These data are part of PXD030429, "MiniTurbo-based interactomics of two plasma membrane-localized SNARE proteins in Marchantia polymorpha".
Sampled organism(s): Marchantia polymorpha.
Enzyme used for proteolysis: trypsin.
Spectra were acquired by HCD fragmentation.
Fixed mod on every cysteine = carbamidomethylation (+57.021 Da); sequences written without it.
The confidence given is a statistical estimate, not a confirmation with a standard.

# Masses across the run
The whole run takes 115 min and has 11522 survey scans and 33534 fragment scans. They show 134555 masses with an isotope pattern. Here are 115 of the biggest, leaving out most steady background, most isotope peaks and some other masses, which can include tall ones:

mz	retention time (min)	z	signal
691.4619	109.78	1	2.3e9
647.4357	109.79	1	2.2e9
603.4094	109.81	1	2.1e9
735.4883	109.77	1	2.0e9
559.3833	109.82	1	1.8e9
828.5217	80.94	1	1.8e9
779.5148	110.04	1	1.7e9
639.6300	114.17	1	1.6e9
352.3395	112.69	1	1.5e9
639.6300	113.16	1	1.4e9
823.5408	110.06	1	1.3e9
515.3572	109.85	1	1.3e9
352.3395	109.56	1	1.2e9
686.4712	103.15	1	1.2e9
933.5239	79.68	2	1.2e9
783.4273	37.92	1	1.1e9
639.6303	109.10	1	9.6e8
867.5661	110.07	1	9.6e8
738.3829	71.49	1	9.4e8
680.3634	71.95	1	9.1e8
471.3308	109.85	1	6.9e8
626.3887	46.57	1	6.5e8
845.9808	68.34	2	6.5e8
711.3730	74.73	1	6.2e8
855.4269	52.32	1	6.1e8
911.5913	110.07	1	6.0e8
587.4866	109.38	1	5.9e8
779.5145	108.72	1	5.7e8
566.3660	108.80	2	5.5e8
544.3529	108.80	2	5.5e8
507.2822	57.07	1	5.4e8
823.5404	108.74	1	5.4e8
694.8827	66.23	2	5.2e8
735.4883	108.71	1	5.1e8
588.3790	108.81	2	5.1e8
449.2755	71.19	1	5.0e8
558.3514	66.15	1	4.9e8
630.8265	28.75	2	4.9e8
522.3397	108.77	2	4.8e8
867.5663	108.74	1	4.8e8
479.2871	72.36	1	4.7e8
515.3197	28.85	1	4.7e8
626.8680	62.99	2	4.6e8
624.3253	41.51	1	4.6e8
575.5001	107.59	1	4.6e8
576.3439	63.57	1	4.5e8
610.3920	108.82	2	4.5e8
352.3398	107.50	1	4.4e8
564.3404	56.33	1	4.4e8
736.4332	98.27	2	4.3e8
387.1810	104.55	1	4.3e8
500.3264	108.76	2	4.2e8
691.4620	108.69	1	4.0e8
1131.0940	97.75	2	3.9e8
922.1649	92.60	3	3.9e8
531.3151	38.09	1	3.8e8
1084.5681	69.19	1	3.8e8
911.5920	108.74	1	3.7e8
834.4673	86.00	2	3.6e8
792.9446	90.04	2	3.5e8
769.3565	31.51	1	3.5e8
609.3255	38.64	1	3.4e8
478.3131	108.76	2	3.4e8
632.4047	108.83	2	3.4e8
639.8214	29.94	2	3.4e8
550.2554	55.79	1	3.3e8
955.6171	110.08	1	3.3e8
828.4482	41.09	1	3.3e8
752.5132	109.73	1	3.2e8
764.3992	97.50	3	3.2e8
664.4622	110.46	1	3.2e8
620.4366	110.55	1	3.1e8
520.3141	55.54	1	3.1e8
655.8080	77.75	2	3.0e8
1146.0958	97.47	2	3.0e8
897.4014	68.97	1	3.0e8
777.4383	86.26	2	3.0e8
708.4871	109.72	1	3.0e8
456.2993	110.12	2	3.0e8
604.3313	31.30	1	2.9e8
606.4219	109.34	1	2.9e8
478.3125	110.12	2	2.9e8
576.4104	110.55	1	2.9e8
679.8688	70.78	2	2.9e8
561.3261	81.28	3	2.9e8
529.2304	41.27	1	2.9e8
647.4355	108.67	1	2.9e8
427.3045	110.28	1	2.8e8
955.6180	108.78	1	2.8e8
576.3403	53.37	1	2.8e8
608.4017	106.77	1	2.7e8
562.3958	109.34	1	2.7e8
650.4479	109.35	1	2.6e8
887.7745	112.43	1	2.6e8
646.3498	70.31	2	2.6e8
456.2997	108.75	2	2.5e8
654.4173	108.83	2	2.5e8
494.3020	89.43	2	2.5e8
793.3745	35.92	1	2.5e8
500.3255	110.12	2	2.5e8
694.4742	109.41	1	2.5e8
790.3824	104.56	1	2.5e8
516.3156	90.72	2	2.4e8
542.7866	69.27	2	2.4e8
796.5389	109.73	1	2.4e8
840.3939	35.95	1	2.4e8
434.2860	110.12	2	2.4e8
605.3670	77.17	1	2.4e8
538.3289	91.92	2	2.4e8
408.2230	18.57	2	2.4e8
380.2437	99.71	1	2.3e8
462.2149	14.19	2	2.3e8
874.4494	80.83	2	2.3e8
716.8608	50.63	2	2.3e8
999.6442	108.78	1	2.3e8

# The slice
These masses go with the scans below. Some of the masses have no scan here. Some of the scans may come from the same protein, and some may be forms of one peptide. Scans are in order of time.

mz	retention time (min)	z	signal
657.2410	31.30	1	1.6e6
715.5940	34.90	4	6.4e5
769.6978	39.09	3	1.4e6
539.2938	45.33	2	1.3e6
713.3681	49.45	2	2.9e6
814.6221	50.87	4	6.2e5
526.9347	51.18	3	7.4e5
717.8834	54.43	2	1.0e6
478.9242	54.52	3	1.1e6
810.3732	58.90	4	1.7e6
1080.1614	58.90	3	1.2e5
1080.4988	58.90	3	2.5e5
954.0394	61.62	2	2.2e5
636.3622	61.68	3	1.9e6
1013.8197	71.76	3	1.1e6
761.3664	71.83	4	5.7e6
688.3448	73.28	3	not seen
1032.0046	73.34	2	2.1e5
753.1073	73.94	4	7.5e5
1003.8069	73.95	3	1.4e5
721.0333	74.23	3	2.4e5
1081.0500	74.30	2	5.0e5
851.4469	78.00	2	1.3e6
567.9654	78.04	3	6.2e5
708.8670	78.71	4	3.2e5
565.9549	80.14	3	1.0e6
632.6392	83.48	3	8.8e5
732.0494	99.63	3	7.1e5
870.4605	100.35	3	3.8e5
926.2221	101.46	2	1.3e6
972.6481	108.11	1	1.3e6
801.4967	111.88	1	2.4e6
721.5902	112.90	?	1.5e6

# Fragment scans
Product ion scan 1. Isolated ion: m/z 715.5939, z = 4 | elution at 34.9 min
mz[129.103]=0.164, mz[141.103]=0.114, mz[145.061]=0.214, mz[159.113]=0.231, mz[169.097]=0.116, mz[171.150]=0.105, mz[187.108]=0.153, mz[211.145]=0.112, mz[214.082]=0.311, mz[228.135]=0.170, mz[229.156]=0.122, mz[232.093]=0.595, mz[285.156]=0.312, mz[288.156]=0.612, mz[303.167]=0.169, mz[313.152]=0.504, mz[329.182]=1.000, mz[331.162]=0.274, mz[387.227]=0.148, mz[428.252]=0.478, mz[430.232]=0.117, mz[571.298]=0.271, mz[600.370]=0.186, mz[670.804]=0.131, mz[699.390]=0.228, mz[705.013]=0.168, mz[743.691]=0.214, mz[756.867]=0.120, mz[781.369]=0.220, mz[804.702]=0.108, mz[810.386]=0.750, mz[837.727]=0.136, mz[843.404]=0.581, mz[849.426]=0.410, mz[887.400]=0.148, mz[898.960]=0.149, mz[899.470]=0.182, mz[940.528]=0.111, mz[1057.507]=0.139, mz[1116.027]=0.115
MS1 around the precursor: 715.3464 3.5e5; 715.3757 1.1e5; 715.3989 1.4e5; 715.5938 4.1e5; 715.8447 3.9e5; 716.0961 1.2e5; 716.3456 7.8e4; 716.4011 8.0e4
Putative peptide: SGSVVSNDSNDVGKEDQEAQIKGHTTR picked at isotope +1
Match confidence: moderate, 75%
Other candidates: SGSVVSNDSN(deam)DVGKEDQEAQIKGHTTR [very low, 10%]
From: OVATE domain-containing protein (AXG93_333s1090, A0A176VRN0)
Ions assigned, taking the likeliest candidate: {"b2": 145.061, "internal SV-CO": 159.113, "internal SV-H2O": 169.097, "internal SV": 187.108, "b3-H2O": 214.082, "b3": 232.093, "a4": 303.167, "b4-H2O": 313.152, "b4": 331.162, "b5": 430.232, "y5": 571.298, "y6": 699.390, "y19+++": 705.013, "y13++": 756.867, "y21+++": 781.369, "y22+++": 810.386, "y23+++": 843.404, "y15++": 849.426, "y16++": 898.960, "y8": 940.528}

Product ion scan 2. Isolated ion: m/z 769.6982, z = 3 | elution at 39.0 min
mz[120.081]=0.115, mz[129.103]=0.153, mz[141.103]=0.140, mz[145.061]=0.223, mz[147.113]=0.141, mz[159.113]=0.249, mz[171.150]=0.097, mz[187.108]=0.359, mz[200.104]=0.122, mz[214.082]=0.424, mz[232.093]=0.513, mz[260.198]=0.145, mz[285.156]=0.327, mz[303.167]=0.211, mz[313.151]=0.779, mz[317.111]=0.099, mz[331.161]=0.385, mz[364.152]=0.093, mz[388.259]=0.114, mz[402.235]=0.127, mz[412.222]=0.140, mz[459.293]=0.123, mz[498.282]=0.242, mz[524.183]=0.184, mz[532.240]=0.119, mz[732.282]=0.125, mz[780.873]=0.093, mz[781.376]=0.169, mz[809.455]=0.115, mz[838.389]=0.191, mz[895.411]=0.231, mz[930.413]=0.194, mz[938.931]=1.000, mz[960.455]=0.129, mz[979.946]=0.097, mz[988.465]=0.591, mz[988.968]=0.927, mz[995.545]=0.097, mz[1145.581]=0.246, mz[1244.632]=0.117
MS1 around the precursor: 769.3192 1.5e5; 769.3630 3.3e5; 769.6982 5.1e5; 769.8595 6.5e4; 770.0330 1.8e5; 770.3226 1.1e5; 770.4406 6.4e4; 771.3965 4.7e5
Putative peptide: SGSVVSNDSNDVGKEDQEAQIK picked at isotope +1
Match confidence: very high, 99%
Other candidates: none in contention
From: OVATE domain-containing protein (AXG93_333s1090, A0A176VRN0)
Ions assigned: {"y1-H2O": 129.103, "b2": 145.061, "y1": 147.113, "internal SV-CO": 159.113, "internal SV": 187.108, "internal AQ": 200.104, "b3-H2O": 214.082, "b3": 232.093, "y2": 260.198, "a4": 303.167, "b4-H2O": 313.151, "internal SND": 317.111, "b4": 331.161, "y3": 388.259, "b5-H2O": 412.222, "y4": 459.293, "y14++": 780.873, "y14++ isotope": 781.376, "y15++": 838.389, "y16++": 895.411, "y17-NH3++": 930.413, "y17++": 938.931, "y8": 960.455, "y18-NH3++": 979.946, "y18++": 988.465, "y18++ isotope": 988.968, "y10": 1145.581, "y11": 1244.632}

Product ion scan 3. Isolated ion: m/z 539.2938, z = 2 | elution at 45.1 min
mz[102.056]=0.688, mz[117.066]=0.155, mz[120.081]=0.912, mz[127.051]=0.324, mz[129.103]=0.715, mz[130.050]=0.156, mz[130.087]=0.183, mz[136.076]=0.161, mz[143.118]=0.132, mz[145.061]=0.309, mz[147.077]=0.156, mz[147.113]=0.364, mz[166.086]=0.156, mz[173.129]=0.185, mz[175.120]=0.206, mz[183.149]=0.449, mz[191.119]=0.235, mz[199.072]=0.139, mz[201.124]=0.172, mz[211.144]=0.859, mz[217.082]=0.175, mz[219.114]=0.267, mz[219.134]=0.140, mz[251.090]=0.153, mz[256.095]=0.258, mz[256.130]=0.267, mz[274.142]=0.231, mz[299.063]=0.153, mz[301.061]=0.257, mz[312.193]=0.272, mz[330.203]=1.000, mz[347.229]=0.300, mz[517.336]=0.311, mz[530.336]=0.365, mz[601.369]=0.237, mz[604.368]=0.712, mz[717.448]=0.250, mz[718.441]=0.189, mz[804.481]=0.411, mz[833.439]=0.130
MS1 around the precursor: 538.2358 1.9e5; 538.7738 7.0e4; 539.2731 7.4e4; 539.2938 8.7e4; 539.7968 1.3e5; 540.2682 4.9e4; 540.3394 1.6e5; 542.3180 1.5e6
Putative peptide: GSESLSGITVK
Match confidence: very high, 99%
Other candidates: none in contention
From: OVATE domain-containing protein (AXG93_333s1090, A0A176VRN0)
Ions assigned: {"Imm-E": 102.056, "a2": 117.066, "b2-H2O": 127.051, "y1-H2O": 129.103, "y1-NH3": 130.087, "b2": 145.061, "y1": 147.113, "b3-H2O": 256.095, "y3-NH3": 330.203, "y3": 347.229, "y5": 517.336, "y6": 604.368, "y7": 717.448, "y8": 804.481}

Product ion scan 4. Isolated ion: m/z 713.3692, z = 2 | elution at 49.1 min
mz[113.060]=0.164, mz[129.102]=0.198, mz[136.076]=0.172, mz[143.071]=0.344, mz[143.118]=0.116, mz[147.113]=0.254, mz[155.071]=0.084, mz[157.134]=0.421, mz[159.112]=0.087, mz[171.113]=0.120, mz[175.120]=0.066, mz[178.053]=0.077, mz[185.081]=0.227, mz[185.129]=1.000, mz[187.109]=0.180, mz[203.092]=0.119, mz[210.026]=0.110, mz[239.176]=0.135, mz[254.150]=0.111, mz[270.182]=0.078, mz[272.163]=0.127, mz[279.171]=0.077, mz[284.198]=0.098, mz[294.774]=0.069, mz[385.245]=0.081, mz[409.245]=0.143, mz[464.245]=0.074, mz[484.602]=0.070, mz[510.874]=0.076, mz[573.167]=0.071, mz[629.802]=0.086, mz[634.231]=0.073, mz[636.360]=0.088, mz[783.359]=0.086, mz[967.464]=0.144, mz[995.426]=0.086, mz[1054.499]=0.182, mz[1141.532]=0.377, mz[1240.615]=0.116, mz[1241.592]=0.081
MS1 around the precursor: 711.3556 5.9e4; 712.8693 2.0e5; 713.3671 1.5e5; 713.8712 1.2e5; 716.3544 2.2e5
Putative peptide: IAVSSSEDQVYVK picked at isotope +1
Match confidence: very high, 99%
Other candidates: none in contention
From: OVATE domain-containing protein (AXG93_333s1090, A0A176VRN0)
Ions assigned: {"y1-H2O": 129.102, "Imm-Y": 136.076, "internal AV-CO": 143.118, "y1": 147.113, "a2": 157.134, "internal VS-CO": 159.112, "internal AV": 171.113, "b2": 185.129, "internal VS": 187.109, "b3": 284.198, "y3": 409.245, "y5": 636.360, "y8": 967.464, "y9": 1054.499, "y10": 1141.532, "y11": 1240.615}

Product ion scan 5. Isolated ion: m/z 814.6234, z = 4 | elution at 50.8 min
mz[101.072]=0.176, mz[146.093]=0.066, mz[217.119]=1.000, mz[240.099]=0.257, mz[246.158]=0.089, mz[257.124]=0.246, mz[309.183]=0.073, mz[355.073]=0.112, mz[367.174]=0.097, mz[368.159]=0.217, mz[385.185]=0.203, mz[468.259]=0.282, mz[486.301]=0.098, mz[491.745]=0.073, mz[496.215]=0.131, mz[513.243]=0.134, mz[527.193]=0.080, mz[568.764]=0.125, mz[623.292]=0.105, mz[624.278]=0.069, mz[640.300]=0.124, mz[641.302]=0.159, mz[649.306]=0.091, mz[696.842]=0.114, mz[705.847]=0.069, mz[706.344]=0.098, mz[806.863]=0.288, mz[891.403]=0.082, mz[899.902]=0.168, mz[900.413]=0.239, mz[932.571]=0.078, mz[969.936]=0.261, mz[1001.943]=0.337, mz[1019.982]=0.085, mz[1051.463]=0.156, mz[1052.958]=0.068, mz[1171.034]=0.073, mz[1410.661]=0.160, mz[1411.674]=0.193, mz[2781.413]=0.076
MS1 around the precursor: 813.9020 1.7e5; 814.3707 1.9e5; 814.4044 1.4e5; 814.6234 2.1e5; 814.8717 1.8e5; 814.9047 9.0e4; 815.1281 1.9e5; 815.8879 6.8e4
Putative peptide: QQQQQQQQQVGM(ox)WGSLEEDQEHRGEAR picked at isotope +1
Match confidence: high, 90%
Other candidates: none in contention
From: Dof-type domain-containing protein (MARPO_0040s0134, A0A2R6X304)
Ions assigned: {"a1": 101.072, "b2-NH3": 240.099, "y2": 246.158, "b2": 257.124, "b3-H2O": 367.174, "b3-NH3": 368.159, "b3": 385.185, "y8++": 491.745, "b4-NH3": 496.215, "b4": 513.243, "b5-H2O": 623.292, "b5-NH3": 624.278, "b5": 641.302, "y14++": 806.863, "y15-NH3++": 891.403, "y15++": 899.902, "y17-CH4SO++": 969.936, "y17++": 1001.943, "y18++": 1051.463, "y20-NH3++": 1171.034}

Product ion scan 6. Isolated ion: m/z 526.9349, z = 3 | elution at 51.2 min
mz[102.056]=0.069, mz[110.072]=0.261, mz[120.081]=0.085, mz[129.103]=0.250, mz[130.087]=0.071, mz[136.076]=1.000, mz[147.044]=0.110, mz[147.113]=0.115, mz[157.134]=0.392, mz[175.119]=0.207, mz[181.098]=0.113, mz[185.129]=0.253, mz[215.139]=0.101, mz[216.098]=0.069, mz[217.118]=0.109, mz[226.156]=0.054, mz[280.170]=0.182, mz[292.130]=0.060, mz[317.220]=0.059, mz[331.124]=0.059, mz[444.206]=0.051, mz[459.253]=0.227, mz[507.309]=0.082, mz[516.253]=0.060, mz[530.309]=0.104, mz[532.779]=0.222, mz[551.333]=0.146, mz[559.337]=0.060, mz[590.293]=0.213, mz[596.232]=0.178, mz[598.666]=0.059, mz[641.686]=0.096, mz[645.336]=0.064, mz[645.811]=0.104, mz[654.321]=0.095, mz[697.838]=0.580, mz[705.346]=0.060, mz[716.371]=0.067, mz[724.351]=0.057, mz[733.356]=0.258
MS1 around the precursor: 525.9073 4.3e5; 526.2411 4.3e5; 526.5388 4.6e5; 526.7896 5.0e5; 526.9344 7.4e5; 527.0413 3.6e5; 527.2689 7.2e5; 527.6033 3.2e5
Putative peptide: LASQDLNYDIRDR
Match confidence: very high, 99%
Other candidates: none in contention
From: OVATE domain-containing protein (AXG93_333s1090, A0A176VRN0)
Ions assigned: {"Imm-Y": 136.076, "a2": 157.134, "y1": 175.119, "b2": 185.129, "internal SQ": 216.098, "y4++": 280.170, "internal SQD": 331.124, "y8++": 532.779, "y4": 559.337, "y9++": 590.293, "y10-NH3++": 645.811, "y10++": 654.321, "y11++": 697.838, "y12++": 733.356}
Probable second peptide in the scan: HEDVDYTADFHVK [z=3] - y1 147.113, y4 530.309, b5 596.232, y5 645.336, y6 716.371

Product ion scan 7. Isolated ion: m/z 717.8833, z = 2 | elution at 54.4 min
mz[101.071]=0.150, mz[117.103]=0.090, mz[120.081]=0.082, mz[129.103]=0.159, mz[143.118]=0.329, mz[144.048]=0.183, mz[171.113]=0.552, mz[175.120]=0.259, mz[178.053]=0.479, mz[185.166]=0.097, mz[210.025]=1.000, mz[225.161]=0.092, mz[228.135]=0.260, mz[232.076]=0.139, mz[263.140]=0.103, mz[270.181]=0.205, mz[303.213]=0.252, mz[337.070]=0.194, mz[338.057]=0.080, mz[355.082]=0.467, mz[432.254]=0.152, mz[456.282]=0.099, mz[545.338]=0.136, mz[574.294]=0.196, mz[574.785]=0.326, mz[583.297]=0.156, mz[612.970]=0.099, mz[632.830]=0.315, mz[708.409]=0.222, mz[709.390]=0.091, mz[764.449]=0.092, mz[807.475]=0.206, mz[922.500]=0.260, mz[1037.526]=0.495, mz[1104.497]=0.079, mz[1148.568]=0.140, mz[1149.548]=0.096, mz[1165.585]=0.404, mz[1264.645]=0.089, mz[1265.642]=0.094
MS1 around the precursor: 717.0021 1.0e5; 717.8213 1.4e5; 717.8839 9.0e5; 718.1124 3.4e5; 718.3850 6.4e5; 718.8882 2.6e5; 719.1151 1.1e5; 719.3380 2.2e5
Putative peptide: GLVQDDVYLEKR
Match confidence: very high, 99%
Other candidates: none in contention
From: OVATE domain-containing protein (AXG93_333s1090, A0A176VRN0)
Ions assigned: {"Imm-Q": 101.071, "a2": 143.118, "b2": 171.113, "y1": 175.120, "internal VQ": 228.135, "internal VY": 263.140, "b3": 270.181, "y2": 303.213, "y3": 432.254, "y4": 545.338, "y9-H2O++": 574.294, "y9-NH3++": 574.785, "y9++": 583.297, "y10++": 632.830, "y5": 708.409, "y6": 807.475, "y7": 922.500, "y8": 1037.526, "y9-NH3": 1148.568, "y9": 1165.585, "y10": 1264.645, "y10 isotope": 1265.642}

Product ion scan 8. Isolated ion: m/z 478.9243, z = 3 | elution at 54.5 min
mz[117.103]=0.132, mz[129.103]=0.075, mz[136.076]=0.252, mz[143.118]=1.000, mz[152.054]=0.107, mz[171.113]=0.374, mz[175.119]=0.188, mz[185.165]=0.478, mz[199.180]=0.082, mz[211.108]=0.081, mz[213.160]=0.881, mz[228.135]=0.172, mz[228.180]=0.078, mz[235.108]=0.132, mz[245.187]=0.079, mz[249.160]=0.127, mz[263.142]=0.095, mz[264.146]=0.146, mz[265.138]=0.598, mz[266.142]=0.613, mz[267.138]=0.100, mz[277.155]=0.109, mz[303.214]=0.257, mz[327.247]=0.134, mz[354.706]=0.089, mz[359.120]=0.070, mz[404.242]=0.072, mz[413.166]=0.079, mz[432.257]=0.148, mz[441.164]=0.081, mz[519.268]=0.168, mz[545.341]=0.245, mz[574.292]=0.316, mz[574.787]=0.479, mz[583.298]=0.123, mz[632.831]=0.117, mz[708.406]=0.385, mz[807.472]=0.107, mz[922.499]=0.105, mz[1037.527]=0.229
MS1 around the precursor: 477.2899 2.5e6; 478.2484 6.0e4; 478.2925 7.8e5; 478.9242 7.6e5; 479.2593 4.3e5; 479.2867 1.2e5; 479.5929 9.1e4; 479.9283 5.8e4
Same neutral mass as scan 7, at another charge and at about the same time. The peaks in common include scan 7's y3, y4, y5, y6, y7, y8, y9++ and y10++.
Putative peptide: GLVQDDVYLEKR
Match confidence: very high, 99%
Other candidates: none in contention
From: OVATE domain-containing protein (AXG93_333s1090, A0A176VRN0)
Ions assigned: {"Imm-Y": 136.076, "a2": 143.118, "b2": 171.113, "y1": 175.119, "internal LV-CO": 185.165, "internal LV": 213.160, "internal VQ": 228.135, "internal YL-CO": 249.160, "internal VY": 263.142, "internal YL": 277.155, "y2": 303.214, "y5++": 354.706, "internal QDD": 359.120, "y6++": 404.242, "y3": 432.257, "y8++": 519.268, "y4": 545.341, "y9-H2O++": 574.292, "y9-NH3++": 574.787, "y9++": 583.298, "y10++": 632.831, "y5": 708.406, "y6": 807.472, "y7": 922.499, "y8": 1037.527}

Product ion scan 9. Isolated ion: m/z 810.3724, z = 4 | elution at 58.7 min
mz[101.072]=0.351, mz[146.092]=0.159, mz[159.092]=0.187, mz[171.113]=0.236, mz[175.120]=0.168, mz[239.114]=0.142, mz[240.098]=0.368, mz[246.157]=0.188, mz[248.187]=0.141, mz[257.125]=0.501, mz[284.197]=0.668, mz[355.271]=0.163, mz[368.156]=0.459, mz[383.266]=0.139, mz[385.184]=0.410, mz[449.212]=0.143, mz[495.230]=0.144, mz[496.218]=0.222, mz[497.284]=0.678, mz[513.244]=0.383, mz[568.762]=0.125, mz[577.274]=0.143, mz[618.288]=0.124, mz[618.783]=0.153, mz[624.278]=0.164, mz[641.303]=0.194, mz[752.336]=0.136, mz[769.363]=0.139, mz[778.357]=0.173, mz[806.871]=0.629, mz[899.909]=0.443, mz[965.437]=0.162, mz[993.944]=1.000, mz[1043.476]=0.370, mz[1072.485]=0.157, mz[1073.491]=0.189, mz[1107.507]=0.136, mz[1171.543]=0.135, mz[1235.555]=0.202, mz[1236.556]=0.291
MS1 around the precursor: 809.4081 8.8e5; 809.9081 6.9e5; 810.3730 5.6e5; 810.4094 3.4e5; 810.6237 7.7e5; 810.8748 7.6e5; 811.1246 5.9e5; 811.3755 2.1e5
Putative peptide: QQQQQQQQQVGMWGSLEEDQEHRGEAR
Match confidence: very high, 99%
Other candidates: none in contention
From: Dof-type domain-containing protein (MARPO_0040s0134, A0A2R6X304)
Ions assigned: {"a1": 101.072, "Imm-W": 159.092, "y1": 175.120, "b2-H2O": 239.114, "b2-NH3": 240.098, "y2": 246.157, "b2": 257.125, "b3-NH3": 368.156, "b3": 385.184, "b4-H2O": 495.230, "b4-NH3": 496.218, "b4": 513.244, "b5-NH3": 624.278, "b5": 641.303, "b6-NH3": 752.336, "b6": 769.363, "y13++": 778.357, "y14++": 806.871, "y15++": 899.909, "y16++": 965.437, "y17++": 993.944, "y18++": 1043.476, "y19++": 1107.507, "y20++": 1171.543, "y21++": 1235.555}
Probable second peptide in the scan: VALVYGQM(ox)NEPPGAR [z=2] - b2 171.113, b3 284.197, b4 383.266, y5 497.284, y10 1072.485

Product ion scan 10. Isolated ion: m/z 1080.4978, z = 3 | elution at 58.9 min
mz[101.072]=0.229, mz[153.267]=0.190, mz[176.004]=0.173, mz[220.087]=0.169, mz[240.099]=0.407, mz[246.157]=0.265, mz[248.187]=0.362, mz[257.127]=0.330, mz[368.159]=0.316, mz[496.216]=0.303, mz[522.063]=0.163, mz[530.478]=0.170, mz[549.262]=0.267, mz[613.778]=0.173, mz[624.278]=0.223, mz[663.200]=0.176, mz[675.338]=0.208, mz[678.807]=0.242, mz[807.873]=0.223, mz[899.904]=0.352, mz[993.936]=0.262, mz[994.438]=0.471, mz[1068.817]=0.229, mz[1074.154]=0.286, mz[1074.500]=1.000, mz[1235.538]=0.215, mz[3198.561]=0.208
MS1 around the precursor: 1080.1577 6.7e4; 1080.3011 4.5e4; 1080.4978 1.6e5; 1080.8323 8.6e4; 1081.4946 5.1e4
Putative peptide: QQQQQQQQQVGMWGSLEEDQEHRGEAR picked at isotope +1
Match confidence: high, 90%
Other candidates: none in contention
From: Dof-type domain-containing protein (MARPO_0040s0134, A0A2R6X304)
Ions assigned: {"a1": 101.072, "b2-NH3": 240.099, "y2": 246.157, "b2": 257.127, "b3-NH3": 368.159, "b4-NH3": 496.216, "y9++": 549.262, "y10++": 613.778, "b5-NH3": 624.278, "y15++": 899.904, "y17++": 993.936, "y17++ isotope": 994.438, "parent-H2O+++": 1074.154, "parent-NH3+++": 1074.500, "y21++": 1235.538}

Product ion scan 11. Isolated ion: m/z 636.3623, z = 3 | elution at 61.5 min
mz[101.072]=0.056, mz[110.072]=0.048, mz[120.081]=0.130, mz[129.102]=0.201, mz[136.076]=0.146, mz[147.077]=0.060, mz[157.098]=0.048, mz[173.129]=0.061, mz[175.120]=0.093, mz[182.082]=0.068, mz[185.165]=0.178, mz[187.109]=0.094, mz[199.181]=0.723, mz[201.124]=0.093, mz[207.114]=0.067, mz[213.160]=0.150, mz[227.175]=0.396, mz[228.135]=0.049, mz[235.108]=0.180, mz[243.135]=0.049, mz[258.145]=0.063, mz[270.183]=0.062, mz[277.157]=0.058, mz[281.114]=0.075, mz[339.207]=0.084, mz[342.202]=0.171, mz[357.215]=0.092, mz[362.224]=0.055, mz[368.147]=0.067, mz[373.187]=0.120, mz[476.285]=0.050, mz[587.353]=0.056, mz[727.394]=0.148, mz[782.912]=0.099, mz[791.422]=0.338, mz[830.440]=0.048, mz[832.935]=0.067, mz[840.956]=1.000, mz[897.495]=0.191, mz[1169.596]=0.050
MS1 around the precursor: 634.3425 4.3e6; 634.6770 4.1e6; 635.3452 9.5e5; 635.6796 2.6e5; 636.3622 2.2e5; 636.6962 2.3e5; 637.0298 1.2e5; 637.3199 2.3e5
Putative peptide: IIVQQRPLENEEVLAR
Match confidence: very high, 99%
Other candidates: none in contention
From: OVATE domain-containing protein (AXG93_333s1090, A0A176VRN0)
Ions assigned: {"Imm-Q": 101.072, "y1": 175.120, "internal IV-CO": 185.165, "a2": 199.181, "internal IV": 213.160, "b2": 227.175, "internal VQ": 228.135, "internal LE": 243.135, "internal EVL": 342.202, "y5": 587.353, "y12++": 727.394, "y13-NH3++": 782.912, "y13++": 791.422, "y7": 830.440, "y14++": 840.956, "y15++": 897.495}

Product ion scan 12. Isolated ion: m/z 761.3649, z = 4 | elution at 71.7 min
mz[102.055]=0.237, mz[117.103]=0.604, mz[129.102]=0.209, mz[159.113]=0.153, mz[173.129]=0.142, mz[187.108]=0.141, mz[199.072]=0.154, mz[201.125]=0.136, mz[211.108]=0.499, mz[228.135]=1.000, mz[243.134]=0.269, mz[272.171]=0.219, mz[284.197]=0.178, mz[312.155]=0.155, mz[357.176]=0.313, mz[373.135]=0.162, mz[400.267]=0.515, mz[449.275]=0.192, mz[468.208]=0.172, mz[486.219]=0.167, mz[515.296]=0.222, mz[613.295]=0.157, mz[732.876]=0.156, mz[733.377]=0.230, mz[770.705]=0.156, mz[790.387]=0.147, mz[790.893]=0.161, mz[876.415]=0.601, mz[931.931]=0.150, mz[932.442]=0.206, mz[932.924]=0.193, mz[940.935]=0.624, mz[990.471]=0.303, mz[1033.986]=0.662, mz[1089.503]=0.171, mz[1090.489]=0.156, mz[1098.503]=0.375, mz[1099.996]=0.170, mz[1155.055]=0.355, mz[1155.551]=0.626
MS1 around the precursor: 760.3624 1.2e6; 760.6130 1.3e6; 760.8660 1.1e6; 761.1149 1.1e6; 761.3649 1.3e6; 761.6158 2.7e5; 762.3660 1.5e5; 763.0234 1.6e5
Putative peptide: VQESSSILESVEGDDGEKTSSFNVDKPR picked at isotope +3
Match confidence: high, 90%
Other candidates: none in contention
From: OVATE domain-containing protein (AXG93_333s1090, A0A176VRN0)
Ions assigned: {"Imm-E": 102.055, "internal SV-CO": 159.113, "internal SI-CO": 173.129, "internal SV": 187.108, "internal SI": 201.125, "b2-NH3": 211.108, "b2": 228.135, "internal LE": 243.134, "y2": 272.171, "b3": 357.176, "y3": 400.267, "y4": 515.296, "y13++": 732.876, "y13++ isotope": 733.377, "y14++": 790.387, "y14++ isotope": 790.893, "y16++": 876.415, "y17-H2O++": 931.931, "y17++": 940.935, "y18++": 990.471, "y19++": 1033.986, "y20-H2O++": 1089.503, "y20++": 1098.503, "y21++": 1155.055, "y21++ isotope": 1155.551}

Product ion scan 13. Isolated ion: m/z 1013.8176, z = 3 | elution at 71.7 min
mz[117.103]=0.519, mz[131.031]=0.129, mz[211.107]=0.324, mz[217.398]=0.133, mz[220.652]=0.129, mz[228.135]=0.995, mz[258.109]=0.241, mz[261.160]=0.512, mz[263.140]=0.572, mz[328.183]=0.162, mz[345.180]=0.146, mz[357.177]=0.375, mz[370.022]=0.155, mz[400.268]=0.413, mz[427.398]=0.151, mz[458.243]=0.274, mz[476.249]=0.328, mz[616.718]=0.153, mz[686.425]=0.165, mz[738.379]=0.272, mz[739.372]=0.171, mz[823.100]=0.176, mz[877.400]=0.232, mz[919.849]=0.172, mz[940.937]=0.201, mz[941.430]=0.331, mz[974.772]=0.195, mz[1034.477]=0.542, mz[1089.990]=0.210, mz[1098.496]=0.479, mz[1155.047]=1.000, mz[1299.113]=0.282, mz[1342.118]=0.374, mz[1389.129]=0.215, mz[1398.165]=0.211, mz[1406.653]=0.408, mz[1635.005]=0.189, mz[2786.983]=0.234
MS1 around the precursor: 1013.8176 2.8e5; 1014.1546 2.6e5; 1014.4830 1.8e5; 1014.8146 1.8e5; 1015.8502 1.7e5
Putative peptide: VQESSSILESVEGDDGEKTSSFNVDKPR
Match confidence: low, 60%
Other candidates: anything else [low, 40%]
From: OVATE domain-containing protein (AXG93_333s1090, A0A176VRN0), if the peptide is right
Ions assigned: {"b2-NH3": 211.107, "b2": 228.135, "internal QE": 258.109, "b3": 357.177, "y3": 400.268, "y17++": 940.937, "y20-NH3++": 1089.990, "y20++": 1098.496, "y21++": 1155.047, "y25++": 1342.118, "y26-NH3++": 1398.165, "y26++": 1406.653}

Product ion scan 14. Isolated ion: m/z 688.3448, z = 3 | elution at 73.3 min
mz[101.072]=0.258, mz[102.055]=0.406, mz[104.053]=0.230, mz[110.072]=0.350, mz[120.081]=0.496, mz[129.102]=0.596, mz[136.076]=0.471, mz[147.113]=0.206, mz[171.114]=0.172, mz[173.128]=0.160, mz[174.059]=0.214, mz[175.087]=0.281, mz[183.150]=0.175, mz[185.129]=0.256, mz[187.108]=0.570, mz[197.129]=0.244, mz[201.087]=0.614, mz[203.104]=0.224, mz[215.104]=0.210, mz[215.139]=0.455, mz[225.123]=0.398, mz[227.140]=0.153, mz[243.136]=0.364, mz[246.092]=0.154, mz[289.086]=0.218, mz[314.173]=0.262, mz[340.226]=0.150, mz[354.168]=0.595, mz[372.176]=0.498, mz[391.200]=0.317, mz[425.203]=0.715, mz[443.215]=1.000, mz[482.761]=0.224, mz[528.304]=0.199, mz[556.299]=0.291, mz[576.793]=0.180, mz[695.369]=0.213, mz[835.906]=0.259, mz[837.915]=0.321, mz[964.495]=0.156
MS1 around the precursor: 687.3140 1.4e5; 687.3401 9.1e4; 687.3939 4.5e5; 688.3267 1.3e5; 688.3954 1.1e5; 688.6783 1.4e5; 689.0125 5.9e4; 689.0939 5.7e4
Putative peptide: DVNQQPLSESPTAGFGLSSK picked at isotope +1
Match confidence: low, 45%
Other candidates: anything else [low, 55%]
From: OVATE domain-containing protein (AXG93_333s1090, A0A176VRN0), if the peptide is right
Ions assigned: {"Imm-Q": 101.072, "Imm-E": 102.055, "Imm-F": 120.081, "y1-H2O": 129.102, "y1": 147.113, "a2": 187.108, "b2": 215.104, "y10++": 482.761, "y7": 695.369, "y10": 964.495}

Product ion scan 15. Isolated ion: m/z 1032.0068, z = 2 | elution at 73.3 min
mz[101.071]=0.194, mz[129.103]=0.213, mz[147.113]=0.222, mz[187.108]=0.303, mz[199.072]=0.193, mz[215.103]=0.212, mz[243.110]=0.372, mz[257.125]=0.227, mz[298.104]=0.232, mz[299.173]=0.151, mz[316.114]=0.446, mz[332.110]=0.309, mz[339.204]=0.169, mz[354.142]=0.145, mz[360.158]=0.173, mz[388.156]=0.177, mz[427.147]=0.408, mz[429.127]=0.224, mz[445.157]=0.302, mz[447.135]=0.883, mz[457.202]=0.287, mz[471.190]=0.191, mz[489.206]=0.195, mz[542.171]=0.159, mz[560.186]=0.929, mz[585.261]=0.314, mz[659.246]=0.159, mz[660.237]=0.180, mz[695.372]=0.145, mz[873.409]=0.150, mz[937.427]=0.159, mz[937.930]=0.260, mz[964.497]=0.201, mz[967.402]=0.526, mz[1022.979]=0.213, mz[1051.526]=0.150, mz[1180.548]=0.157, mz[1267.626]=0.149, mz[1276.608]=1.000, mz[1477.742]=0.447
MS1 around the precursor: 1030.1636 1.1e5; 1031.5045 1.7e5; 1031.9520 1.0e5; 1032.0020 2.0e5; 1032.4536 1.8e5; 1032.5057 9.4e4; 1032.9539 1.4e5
Putative peptide: DVNQQPLSESPTAGFGLSSK picked at isotope +1
Match confidence: high, 90%
Other candidates: none in contention
From: OVATE domain-containing protein (AXG93_333s1090, A0A176VRN0)
Ions assigned: {"Imm-Q": 101.071, "y1-H2O": 129.103, "y1": 147.113, "a2": 187.108, "b2": 215.103, "internal QPL": 339.204, "b4": 457.202, "b5": 585.261, "y7": 695.372, "y10": 964.497, "parent-NH3++": 1022.979, "y11": 1051.526, "y13": 1267.626, "y15": 1477.742}

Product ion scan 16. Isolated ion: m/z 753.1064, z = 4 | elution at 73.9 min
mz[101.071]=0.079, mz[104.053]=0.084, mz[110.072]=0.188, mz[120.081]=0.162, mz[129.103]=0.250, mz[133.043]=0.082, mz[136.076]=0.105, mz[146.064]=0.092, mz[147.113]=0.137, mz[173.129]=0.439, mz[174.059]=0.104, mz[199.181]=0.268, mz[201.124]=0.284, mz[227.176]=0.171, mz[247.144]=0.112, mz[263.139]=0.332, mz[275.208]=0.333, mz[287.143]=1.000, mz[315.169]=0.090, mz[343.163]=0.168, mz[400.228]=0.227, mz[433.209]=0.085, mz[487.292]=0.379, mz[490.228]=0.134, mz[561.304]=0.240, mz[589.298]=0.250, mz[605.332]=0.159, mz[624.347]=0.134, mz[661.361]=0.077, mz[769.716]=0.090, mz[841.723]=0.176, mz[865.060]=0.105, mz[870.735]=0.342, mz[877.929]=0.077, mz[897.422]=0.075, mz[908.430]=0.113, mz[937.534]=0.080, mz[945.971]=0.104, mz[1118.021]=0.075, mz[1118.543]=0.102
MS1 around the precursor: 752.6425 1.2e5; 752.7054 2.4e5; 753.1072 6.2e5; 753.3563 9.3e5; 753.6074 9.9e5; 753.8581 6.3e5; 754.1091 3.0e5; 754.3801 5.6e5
Putative peptide: (ac)-MLLSGCASEQHAGDSVDGSQSLLHPDKK
Match confidence: high, 90%
Other candidates: none in contention
From: Dof-type domain-containing protein (MARPO_0040s0134, A0A2R6X304)
Ions assigned: {"Imm-Q": 101.071, "Imm-M": 104.053, "Imm-H": 110.072, "y1-H2O": 129.103, "Imm-C(cam)": 133.043, "a1": 146.064, "y1": 147.113, "internal LS-CO": 173.129, "b1": 174.059, "internal LL-CO": 199.181, "internal LS": 201.124, "internal LL": 227.176, "y2": 275.208, "b2": 287.143, "b3": 400.228, "y4": 487.292, "y11++": 605.332, "y5": 624.347, "y25+++": 870.735, "y26+++": 908.430, "y18++": 945.971}

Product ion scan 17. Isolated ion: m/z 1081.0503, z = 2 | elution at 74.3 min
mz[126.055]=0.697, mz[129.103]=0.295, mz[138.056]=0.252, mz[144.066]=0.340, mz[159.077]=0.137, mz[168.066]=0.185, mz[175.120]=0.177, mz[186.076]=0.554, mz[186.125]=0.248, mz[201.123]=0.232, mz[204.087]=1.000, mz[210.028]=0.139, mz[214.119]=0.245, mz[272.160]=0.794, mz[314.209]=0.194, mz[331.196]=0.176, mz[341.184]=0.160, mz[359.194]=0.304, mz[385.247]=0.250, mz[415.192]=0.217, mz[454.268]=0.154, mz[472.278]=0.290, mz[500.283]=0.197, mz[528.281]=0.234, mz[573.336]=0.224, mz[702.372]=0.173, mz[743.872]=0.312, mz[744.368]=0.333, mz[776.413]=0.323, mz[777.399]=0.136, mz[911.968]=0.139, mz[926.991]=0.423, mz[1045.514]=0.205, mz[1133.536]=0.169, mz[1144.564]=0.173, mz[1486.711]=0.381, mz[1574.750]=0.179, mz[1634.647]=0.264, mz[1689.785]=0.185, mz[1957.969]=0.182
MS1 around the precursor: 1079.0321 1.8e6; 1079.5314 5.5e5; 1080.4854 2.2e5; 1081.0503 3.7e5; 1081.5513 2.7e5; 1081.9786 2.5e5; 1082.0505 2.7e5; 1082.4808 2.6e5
Putative peptide: SAILSPSSAVDEVEPVTTR with O-linked sugar of composition HexNAc1 (+203.079 Da) (unlocalised)
Match confidence: high, 90%
Other candidates: none in contention
From: Dof-type domain-containing protein (MARPO_0040s0134, A0A2R6X304)
Ions assigned: {"oxonium HexNAc fragment": 138.056, "oxonium HexNAc fragment": 144.066, "b2": 159.077, "oxonium HexNAc-2H2O": 168.066, "y1": 175.120, "oxonium HexNAc-H2O": 186.076, "internal LS": 201.123, "oxonium HexNAc": 204.087, "b3": 272.160, "internal ILS": 314.209, "b4": 385.247, "b5-H2O": 454.268, "b5": 472.278, "y5": 573.336, "y6": 702.372, "y14++": 743.872, "y14++ isotope": 744.368, "y18-H2O++": 926.991, "y9": 1045.514, "y10": 1144.564, "y14": 1486.711, "Y0": 1957.969}

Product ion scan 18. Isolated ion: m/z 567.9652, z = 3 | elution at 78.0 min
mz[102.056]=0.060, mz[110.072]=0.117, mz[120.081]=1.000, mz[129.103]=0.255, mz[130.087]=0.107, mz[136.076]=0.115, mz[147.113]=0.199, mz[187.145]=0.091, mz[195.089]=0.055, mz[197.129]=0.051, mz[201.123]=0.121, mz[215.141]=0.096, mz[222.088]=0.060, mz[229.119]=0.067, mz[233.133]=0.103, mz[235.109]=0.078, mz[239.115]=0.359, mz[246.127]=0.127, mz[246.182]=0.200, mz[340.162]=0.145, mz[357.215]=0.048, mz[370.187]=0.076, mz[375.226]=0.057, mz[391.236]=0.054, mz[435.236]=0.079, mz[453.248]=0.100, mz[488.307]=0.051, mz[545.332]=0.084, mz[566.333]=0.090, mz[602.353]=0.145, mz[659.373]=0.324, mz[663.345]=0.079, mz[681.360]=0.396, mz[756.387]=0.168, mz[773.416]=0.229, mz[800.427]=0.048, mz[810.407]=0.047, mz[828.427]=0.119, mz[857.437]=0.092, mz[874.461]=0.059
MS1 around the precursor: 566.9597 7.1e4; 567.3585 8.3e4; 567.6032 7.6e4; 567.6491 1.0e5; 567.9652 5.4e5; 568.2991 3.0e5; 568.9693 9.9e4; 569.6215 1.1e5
Putative peptide: THTLLDFTNGGGLEVK
Match confidence: very high, 99%
Other candidates: none in contention
From: OVATE domain-containing protein (AXG93_333s1090, A0A176VRN0)
Ions assigned: {"Imm-E": 102.056, "Imm-H": 110.072, "Imm-F": 120.081, "y1-H2O": 129.103, "y1-NH3": 130.087, "y1": 147.113, "internal TL-CO": 187.145, "internal TL-H2O": 197.129, "internal LD-CO": 201.123, "internal TL": 215.141, "internal LD": 229.119, "b2": 239.115, "y2": 246.182, "b3": 340.162, "y3-H2O": 357.215, "y3": 375.226, "b4-H2O": 435.236, "b4": 453.248, "y4": 488.307, "y5": 545.332, "b5": 566.333, "y6": 602.353, "y7": 659.373, "b6-H2O": 663.345, "b6": 681.360, "y8-NH3": 756.387, "y8": 773.416, "a7": 800.427, "b7-H2O": 810.407, "b7": 828.427, "y9-NH3": 857.437, "y9": 874.461}

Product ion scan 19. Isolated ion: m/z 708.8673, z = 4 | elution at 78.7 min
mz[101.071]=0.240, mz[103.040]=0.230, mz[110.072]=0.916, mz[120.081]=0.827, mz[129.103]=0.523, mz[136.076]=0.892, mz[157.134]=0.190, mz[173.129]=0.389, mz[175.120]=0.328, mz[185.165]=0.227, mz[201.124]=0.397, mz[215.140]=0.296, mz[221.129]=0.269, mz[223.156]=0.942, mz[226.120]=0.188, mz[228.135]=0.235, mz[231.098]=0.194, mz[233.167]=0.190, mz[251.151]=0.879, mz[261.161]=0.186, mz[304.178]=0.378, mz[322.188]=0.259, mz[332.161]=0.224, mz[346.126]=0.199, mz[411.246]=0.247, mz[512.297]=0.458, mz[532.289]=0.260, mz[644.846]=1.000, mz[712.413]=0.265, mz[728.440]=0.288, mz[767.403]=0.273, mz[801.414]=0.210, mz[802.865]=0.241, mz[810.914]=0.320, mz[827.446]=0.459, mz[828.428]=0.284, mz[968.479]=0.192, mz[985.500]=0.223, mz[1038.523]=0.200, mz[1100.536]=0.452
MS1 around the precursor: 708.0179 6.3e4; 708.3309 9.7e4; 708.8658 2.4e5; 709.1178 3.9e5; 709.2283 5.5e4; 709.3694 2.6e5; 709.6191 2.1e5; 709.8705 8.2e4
Putative peptide: HIAPDYRPLPQPFSIDSADSLTHVR
Match confidence: high, 90%
Other candidates: none in contention
From: OVATE domain-containing protein (AXG93_333s1090, A0A176VRN0)
Ions assigned: {"Imm-Q": 101.071, "Imm-H": 110.072, "Imm-F": 120.081, "Imm-Y": 136.076, "internal SI-CO": 173.129, "y1": 175.120, "internal SI": 201.124, "internal LT": 215.140, "a2": 223.156, "internal PQ": 226.120, "b2": 251.151, "b3-H2O": 304.178, "b3": 322.188, "internal PFS": 332.161, "y3": 411.246, "y4": 512.297, "b9++": 532.289, "b11++": 644.846, "y6": 712.413, "b14-H2O++": 801.414, "y7": 827.446, "y9-NH3": 968.479, "y9": 985.500, "y10": 1100.536}

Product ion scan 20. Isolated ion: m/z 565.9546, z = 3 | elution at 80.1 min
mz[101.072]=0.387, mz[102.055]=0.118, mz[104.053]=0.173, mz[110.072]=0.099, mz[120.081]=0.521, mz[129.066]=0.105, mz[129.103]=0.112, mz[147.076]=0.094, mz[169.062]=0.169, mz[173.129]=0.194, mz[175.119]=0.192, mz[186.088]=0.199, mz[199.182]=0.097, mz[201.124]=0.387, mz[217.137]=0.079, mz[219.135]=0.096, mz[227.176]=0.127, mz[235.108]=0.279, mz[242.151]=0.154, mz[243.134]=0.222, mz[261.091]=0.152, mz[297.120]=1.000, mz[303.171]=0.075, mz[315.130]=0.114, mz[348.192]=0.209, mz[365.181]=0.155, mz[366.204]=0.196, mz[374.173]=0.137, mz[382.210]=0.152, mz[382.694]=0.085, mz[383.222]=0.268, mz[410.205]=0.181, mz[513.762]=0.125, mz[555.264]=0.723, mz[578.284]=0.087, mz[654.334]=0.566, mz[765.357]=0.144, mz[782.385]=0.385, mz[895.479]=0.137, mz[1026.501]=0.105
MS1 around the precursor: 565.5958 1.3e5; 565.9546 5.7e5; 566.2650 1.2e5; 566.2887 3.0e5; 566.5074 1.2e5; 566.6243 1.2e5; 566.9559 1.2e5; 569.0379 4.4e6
Putative peptide: EGQLLEMLQVGDAHR
Match confidence: very high, 99%
Other candidates: none in contention
From: OVATE domain-containing protein (AXG93_333s1090, A0A176VRN0)
Ions assigned: {"Imm-Q": 101.072, "a1": 102.055, "Imm-M": 104.053, "Imm-H": 110.072, "b2-H2O": 169.062, "y1": 175.119, "internal GQ": 186.088, "internal LL-CO": 199.182, "internal LL": 227.176, "internal QL": 242.151, "internal LE": 243.134, "internal EM": 261.091, "b3-H2O": 297.120, "b3": 315.130, "internal LEM": 374.173, "y7-H2O++": 382.694, "b4-H2O": 410.205, "y9++": 513.762, "y5": 555.264, "y10++": 578.284, "y6": 654.334, "y7": 782.385, "y8": 895.479}

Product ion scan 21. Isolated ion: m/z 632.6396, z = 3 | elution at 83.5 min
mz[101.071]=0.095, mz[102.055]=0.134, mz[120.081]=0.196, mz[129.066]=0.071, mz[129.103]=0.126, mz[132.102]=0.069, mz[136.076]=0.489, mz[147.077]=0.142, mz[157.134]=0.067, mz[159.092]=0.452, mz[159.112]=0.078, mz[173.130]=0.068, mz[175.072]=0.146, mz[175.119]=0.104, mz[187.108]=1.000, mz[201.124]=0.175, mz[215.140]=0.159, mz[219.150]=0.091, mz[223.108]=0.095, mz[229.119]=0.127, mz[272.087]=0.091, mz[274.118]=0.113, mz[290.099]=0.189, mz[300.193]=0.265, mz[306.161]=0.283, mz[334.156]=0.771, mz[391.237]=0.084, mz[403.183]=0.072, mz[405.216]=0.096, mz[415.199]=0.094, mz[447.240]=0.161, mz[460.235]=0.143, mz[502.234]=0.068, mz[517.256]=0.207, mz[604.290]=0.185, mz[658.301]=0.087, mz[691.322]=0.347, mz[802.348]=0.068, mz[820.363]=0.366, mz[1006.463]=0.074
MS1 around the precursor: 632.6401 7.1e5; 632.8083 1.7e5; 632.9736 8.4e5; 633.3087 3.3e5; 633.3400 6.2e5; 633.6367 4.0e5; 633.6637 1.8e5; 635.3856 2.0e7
Putative peptide: SSDLSSVLTSVESSGPGMR
Match confidence: very high, 99%
Other candidates: none in contention
From: Dof-type domain-containing protein (MARPO_0040s0134, A0A2R6X304)
Ions assigned: {"Imm-E": 102.055, "a2": 147.077, "b2": 175.072, "y1": 175.119, "b3-H2O": 272.087, "b3": 290.099, "internal SVL": 300.193, "y2": 306.161, "b4": 403.183, "y4": 460.235, "y5": 517.256, "y6": 604.290, "b7-H2O": 658.301, "y7": 691.322, "y8-H2O": 802.348, "y8": 820.363, "y10": 1006.463}

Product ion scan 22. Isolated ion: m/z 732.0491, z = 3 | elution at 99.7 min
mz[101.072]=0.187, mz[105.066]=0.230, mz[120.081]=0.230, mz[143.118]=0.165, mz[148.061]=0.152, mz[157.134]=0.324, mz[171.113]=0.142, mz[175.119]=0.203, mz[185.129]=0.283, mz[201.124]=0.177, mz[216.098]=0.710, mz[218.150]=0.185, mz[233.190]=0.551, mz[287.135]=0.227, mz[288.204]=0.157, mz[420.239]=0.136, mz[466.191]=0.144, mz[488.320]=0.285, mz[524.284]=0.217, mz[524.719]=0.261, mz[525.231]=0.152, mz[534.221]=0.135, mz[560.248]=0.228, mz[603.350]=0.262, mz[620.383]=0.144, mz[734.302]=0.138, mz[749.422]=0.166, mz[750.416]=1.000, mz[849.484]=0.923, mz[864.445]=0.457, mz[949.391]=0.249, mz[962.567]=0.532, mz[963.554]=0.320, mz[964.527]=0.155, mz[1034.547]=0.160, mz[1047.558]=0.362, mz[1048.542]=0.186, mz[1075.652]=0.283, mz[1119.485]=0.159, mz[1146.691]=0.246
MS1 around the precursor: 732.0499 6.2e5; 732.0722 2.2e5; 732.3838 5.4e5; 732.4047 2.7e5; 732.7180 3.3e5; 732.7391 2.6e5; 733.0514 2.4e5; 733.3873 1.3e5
Putative peptide: SQASSDSASQVALLVFDTVLR
Match confidence: very high, 99%
Other candidates: none in contention
From: OVATE domain-containing protein (AXG93_333s1090, A0A176VRN0)
Ions assigned: {"Imm-Q": 101.072, "Imm-F": 120.081, "internal VA-CO": 143.118, "internal AL-CO": 157.134, "internal VA": 171.113, "y1": 175.119, "internal AL": 185.129, "internal TV": 201.124, "b2": 216.098, "b3": 287.135, "y2": 288.204, "y4": 488.320, "y5": 603.350, "b8": 734.302, "y6": 750.416, "y7": 849.484, "b10": 949.391, "y8": 962.567, "y9": 1075.652, "b12": 1119.485, "y10": 1146.691}

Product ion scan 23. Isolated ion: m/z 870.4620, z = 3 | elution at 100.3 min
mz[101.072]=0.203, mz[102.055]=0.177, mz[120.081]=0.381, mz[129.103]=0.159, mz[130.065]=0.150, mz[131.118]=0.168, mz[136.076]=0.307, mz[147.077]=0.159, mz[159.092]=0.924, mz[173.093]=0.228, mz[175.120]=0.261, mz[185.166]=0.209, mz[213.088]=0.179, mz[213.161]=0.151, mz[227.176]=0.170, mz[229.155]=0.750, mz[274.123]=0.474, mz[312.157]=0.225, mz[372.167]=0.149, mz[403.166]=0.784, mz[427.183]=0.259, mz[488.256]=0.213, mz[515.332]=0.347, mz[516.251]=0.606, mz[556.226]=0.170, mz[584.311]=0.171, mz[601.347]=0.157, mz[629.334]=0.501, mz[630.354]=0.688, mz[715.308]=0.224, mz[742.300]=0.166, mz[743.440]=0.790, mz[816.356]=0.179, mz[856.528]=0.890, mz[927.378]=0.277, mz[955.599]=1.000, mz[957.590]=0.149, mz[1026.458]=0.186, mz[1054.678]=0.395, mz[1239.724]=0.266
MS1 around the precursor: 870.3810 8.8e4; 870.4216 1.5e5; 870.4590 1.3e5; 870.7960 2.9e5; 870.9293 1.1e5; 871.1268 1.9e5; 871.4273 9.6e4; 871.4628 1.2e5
Putative peptide: LCELLPDVDEWGQVVLIDNLLR
Match confidence: very high, 99%
Other candidates: none in contention
From: OVATE domain-containing protein (AXG93_333s1090, A0A176VRN0)
Ions assigned: {"Imm-Q": 101.072, "Imm-E": 102.055, "Imm-W": 159.092, "y1": 175.120, "internal VL-CO": 185.166, "internal PD": 213.088, "internal VL": 213.161, "internal LL": 227.176, "b2": 274.123, "internal PDV": 312.157, "internal WGQ": 372.167, "b3": 403.166, "internal PDVD": 427.183, "a4": 488.256, "y4": 515.332, "b4": 516.251, "internal PDVDE": 556.226, "b5": 629.334, "y5": 630.354, "y6": 743.440, "y7": 856.528, "y8": 955.599}

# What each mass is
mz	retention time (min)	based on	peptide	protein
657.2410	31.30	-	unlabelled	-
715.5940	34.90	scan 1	SGSVVSNDSNDVGKEDQEAQIKGHTTR picked at isotope +1 (uncertain)	OVATE domain-containing protein (A0A176VRN0)
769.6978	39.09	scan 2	SGSVVSNDSNDVGKEDQEAQIK picked at isotope +1	OVATE domain-containing protein (A0A176VRN0)
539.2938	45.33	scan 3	GSESLSGITVK	OVATE domain-containing protein (A0A176VRN0)
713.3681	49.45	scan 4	IAVSSSEDQVYVK picked at isotope +1	OVATE domain-containing protein (A0A176VRN0)
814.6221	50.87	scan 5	QQQQQQQQQVGM(ox)WGSLEEDQEHRGEAR picked at isotope +1	Dof-type domain-containing protein (A0A2R6X304)
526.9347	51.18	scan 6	LASQDLNYDIRDR	OVATE domain-containing protein (A0A176VRN0)
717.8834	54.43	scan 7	GLVQDDVYLEKR	OVATE domain-containing protein (A0A176VRN0)
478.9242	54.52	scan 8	GLVQDDVYLEKR	OVATE domain-containing protein (A0A176VRN0)
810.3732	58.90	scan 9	QQQQQQQQQVGMWGSLEEDQEHRGEAR	Dof-type domain-containing protein (A0A2R6X304)
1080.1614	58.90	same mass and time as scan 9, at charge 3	QQQQQQQQQVGMWGSLEEDQEHRGEAR	Dof-type domain-containing protein (A0A2R6X304)
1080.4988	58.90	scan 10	QQQQQQQQQVGMWGSLEEDQEHRGEAR picked at isotope +1	Dof-type domain-containing protein (A0A2R6X304)
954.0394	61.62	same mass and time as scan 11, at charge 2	IIVQQRPLENEEVLAR	OVATE domain-containing protein (A0A176VRN0)
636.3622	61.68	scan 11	IIVQQRPLENEEVLAR	OVATE domain-containing protein (A0A176VRN0)
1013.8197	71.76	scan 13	VQESSSILESVEGDDGEKTSSFNVDKPR (uncertain)	OVATE domain-containing protein (A0A176VRN0), if the peptide is right
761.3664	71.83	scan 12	VQESSSILESVEGDDGEKTSSFNVDKPR picked at isotope +3	OVATE domain-containing protein (A0A176VRN0)
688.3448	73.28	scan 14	DVNQQPLSESPTAGFGLSSK picked at isotope +1 (only a guess)	OVATE domain-containing protein (A0A176VRN0), if the peptide is right
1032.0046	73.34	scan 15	DVNQQPLSESPTAGFGLSSK picked at isotope +1	OVATE domain-containing protein (A0A176VRN0)
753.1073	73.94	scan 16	(ac)-MLLSGCASEQHAGDSVDGSQSLLHPDKK	Dof-type domain-containing protein (A0A2R6X304)
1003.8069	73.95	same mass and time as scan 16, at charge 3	(ac)-MLLSGCASEQHAGDSVDGSQSLLHPDKK	Dof-type domain-containing protein (A0A2R6X304)
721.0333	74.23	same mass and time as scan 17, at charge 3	SAILSPSSAVDEVEPVTTR with O-linked sugar of composition HexNAc1 (+203.079 Da); the site is not settled	Dof-type domain-containing protein (A0A2R6X304)
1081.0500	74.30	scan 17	SAILSPSSAVDEVEPVTTR + O-linked sugar of composition HexNAc1 (+203.079 Da) (site open)	Dof-type domain-containing protein (A0A2R6X304)
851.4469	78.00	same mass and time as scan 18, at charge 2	THTLLDFTNGGGLEVK	OVATE domain-containing protein (A0A176VRN0)
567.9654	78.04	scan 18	THTLLDFTNGGGLEVK	OVATE domain-containing protein (A0A176VRN0)
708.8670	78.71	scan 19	HIAPDYRPLPQPFSIDSADSLTHVR	OVATE domain-containing protein (A0A176VRN0)
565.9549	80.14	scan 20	EGQLLEMLQVGDAHR	OVATE domain-containing protein (A0A176VRN0)
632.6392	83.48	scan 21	SSDLSSVLTSVESSGPGMR	Dof-type domain-containing protein (A0A2R6X304)
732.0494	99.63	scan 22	SQASSDSASQVALLVFDTVLR	OVATE domain-containing protein (A0A176VRN0)
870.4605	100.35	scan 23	LCELLPDVDEWGQVVLIDNLLR	OVATE domain-containing protein (A0A176VRN0)
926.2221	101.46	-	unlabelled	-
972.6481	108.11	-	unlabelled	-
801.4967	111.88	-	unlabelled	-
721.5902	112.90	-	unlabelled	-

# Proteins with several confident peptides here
- Scans 1, 2, 3, 4, 6, 7, 8, 11, 12, 15, 18, 19, 20, 22 and 23: 14 peptides of OVATE domain-containing protein (AXG93_333s1090, A0A176VRN0). These scans cover residues 220-241, 264-290, 492-518, 550-565, 633-666, 701-728, 773-797, 913-932, 967-982, 988-1000 and 1007-1017 of its 1256 residues. Scans 13 and 14 may belong here too.
- Scans 5, 9, 10, 16, 17 and 21: 4 peptides of Dof-type domain-containing protein (MARPO_0040s0134, A0A2R6X304). These scans cover residues 1-28, 110-128, 307-333 and 355-373 of its 452 residues.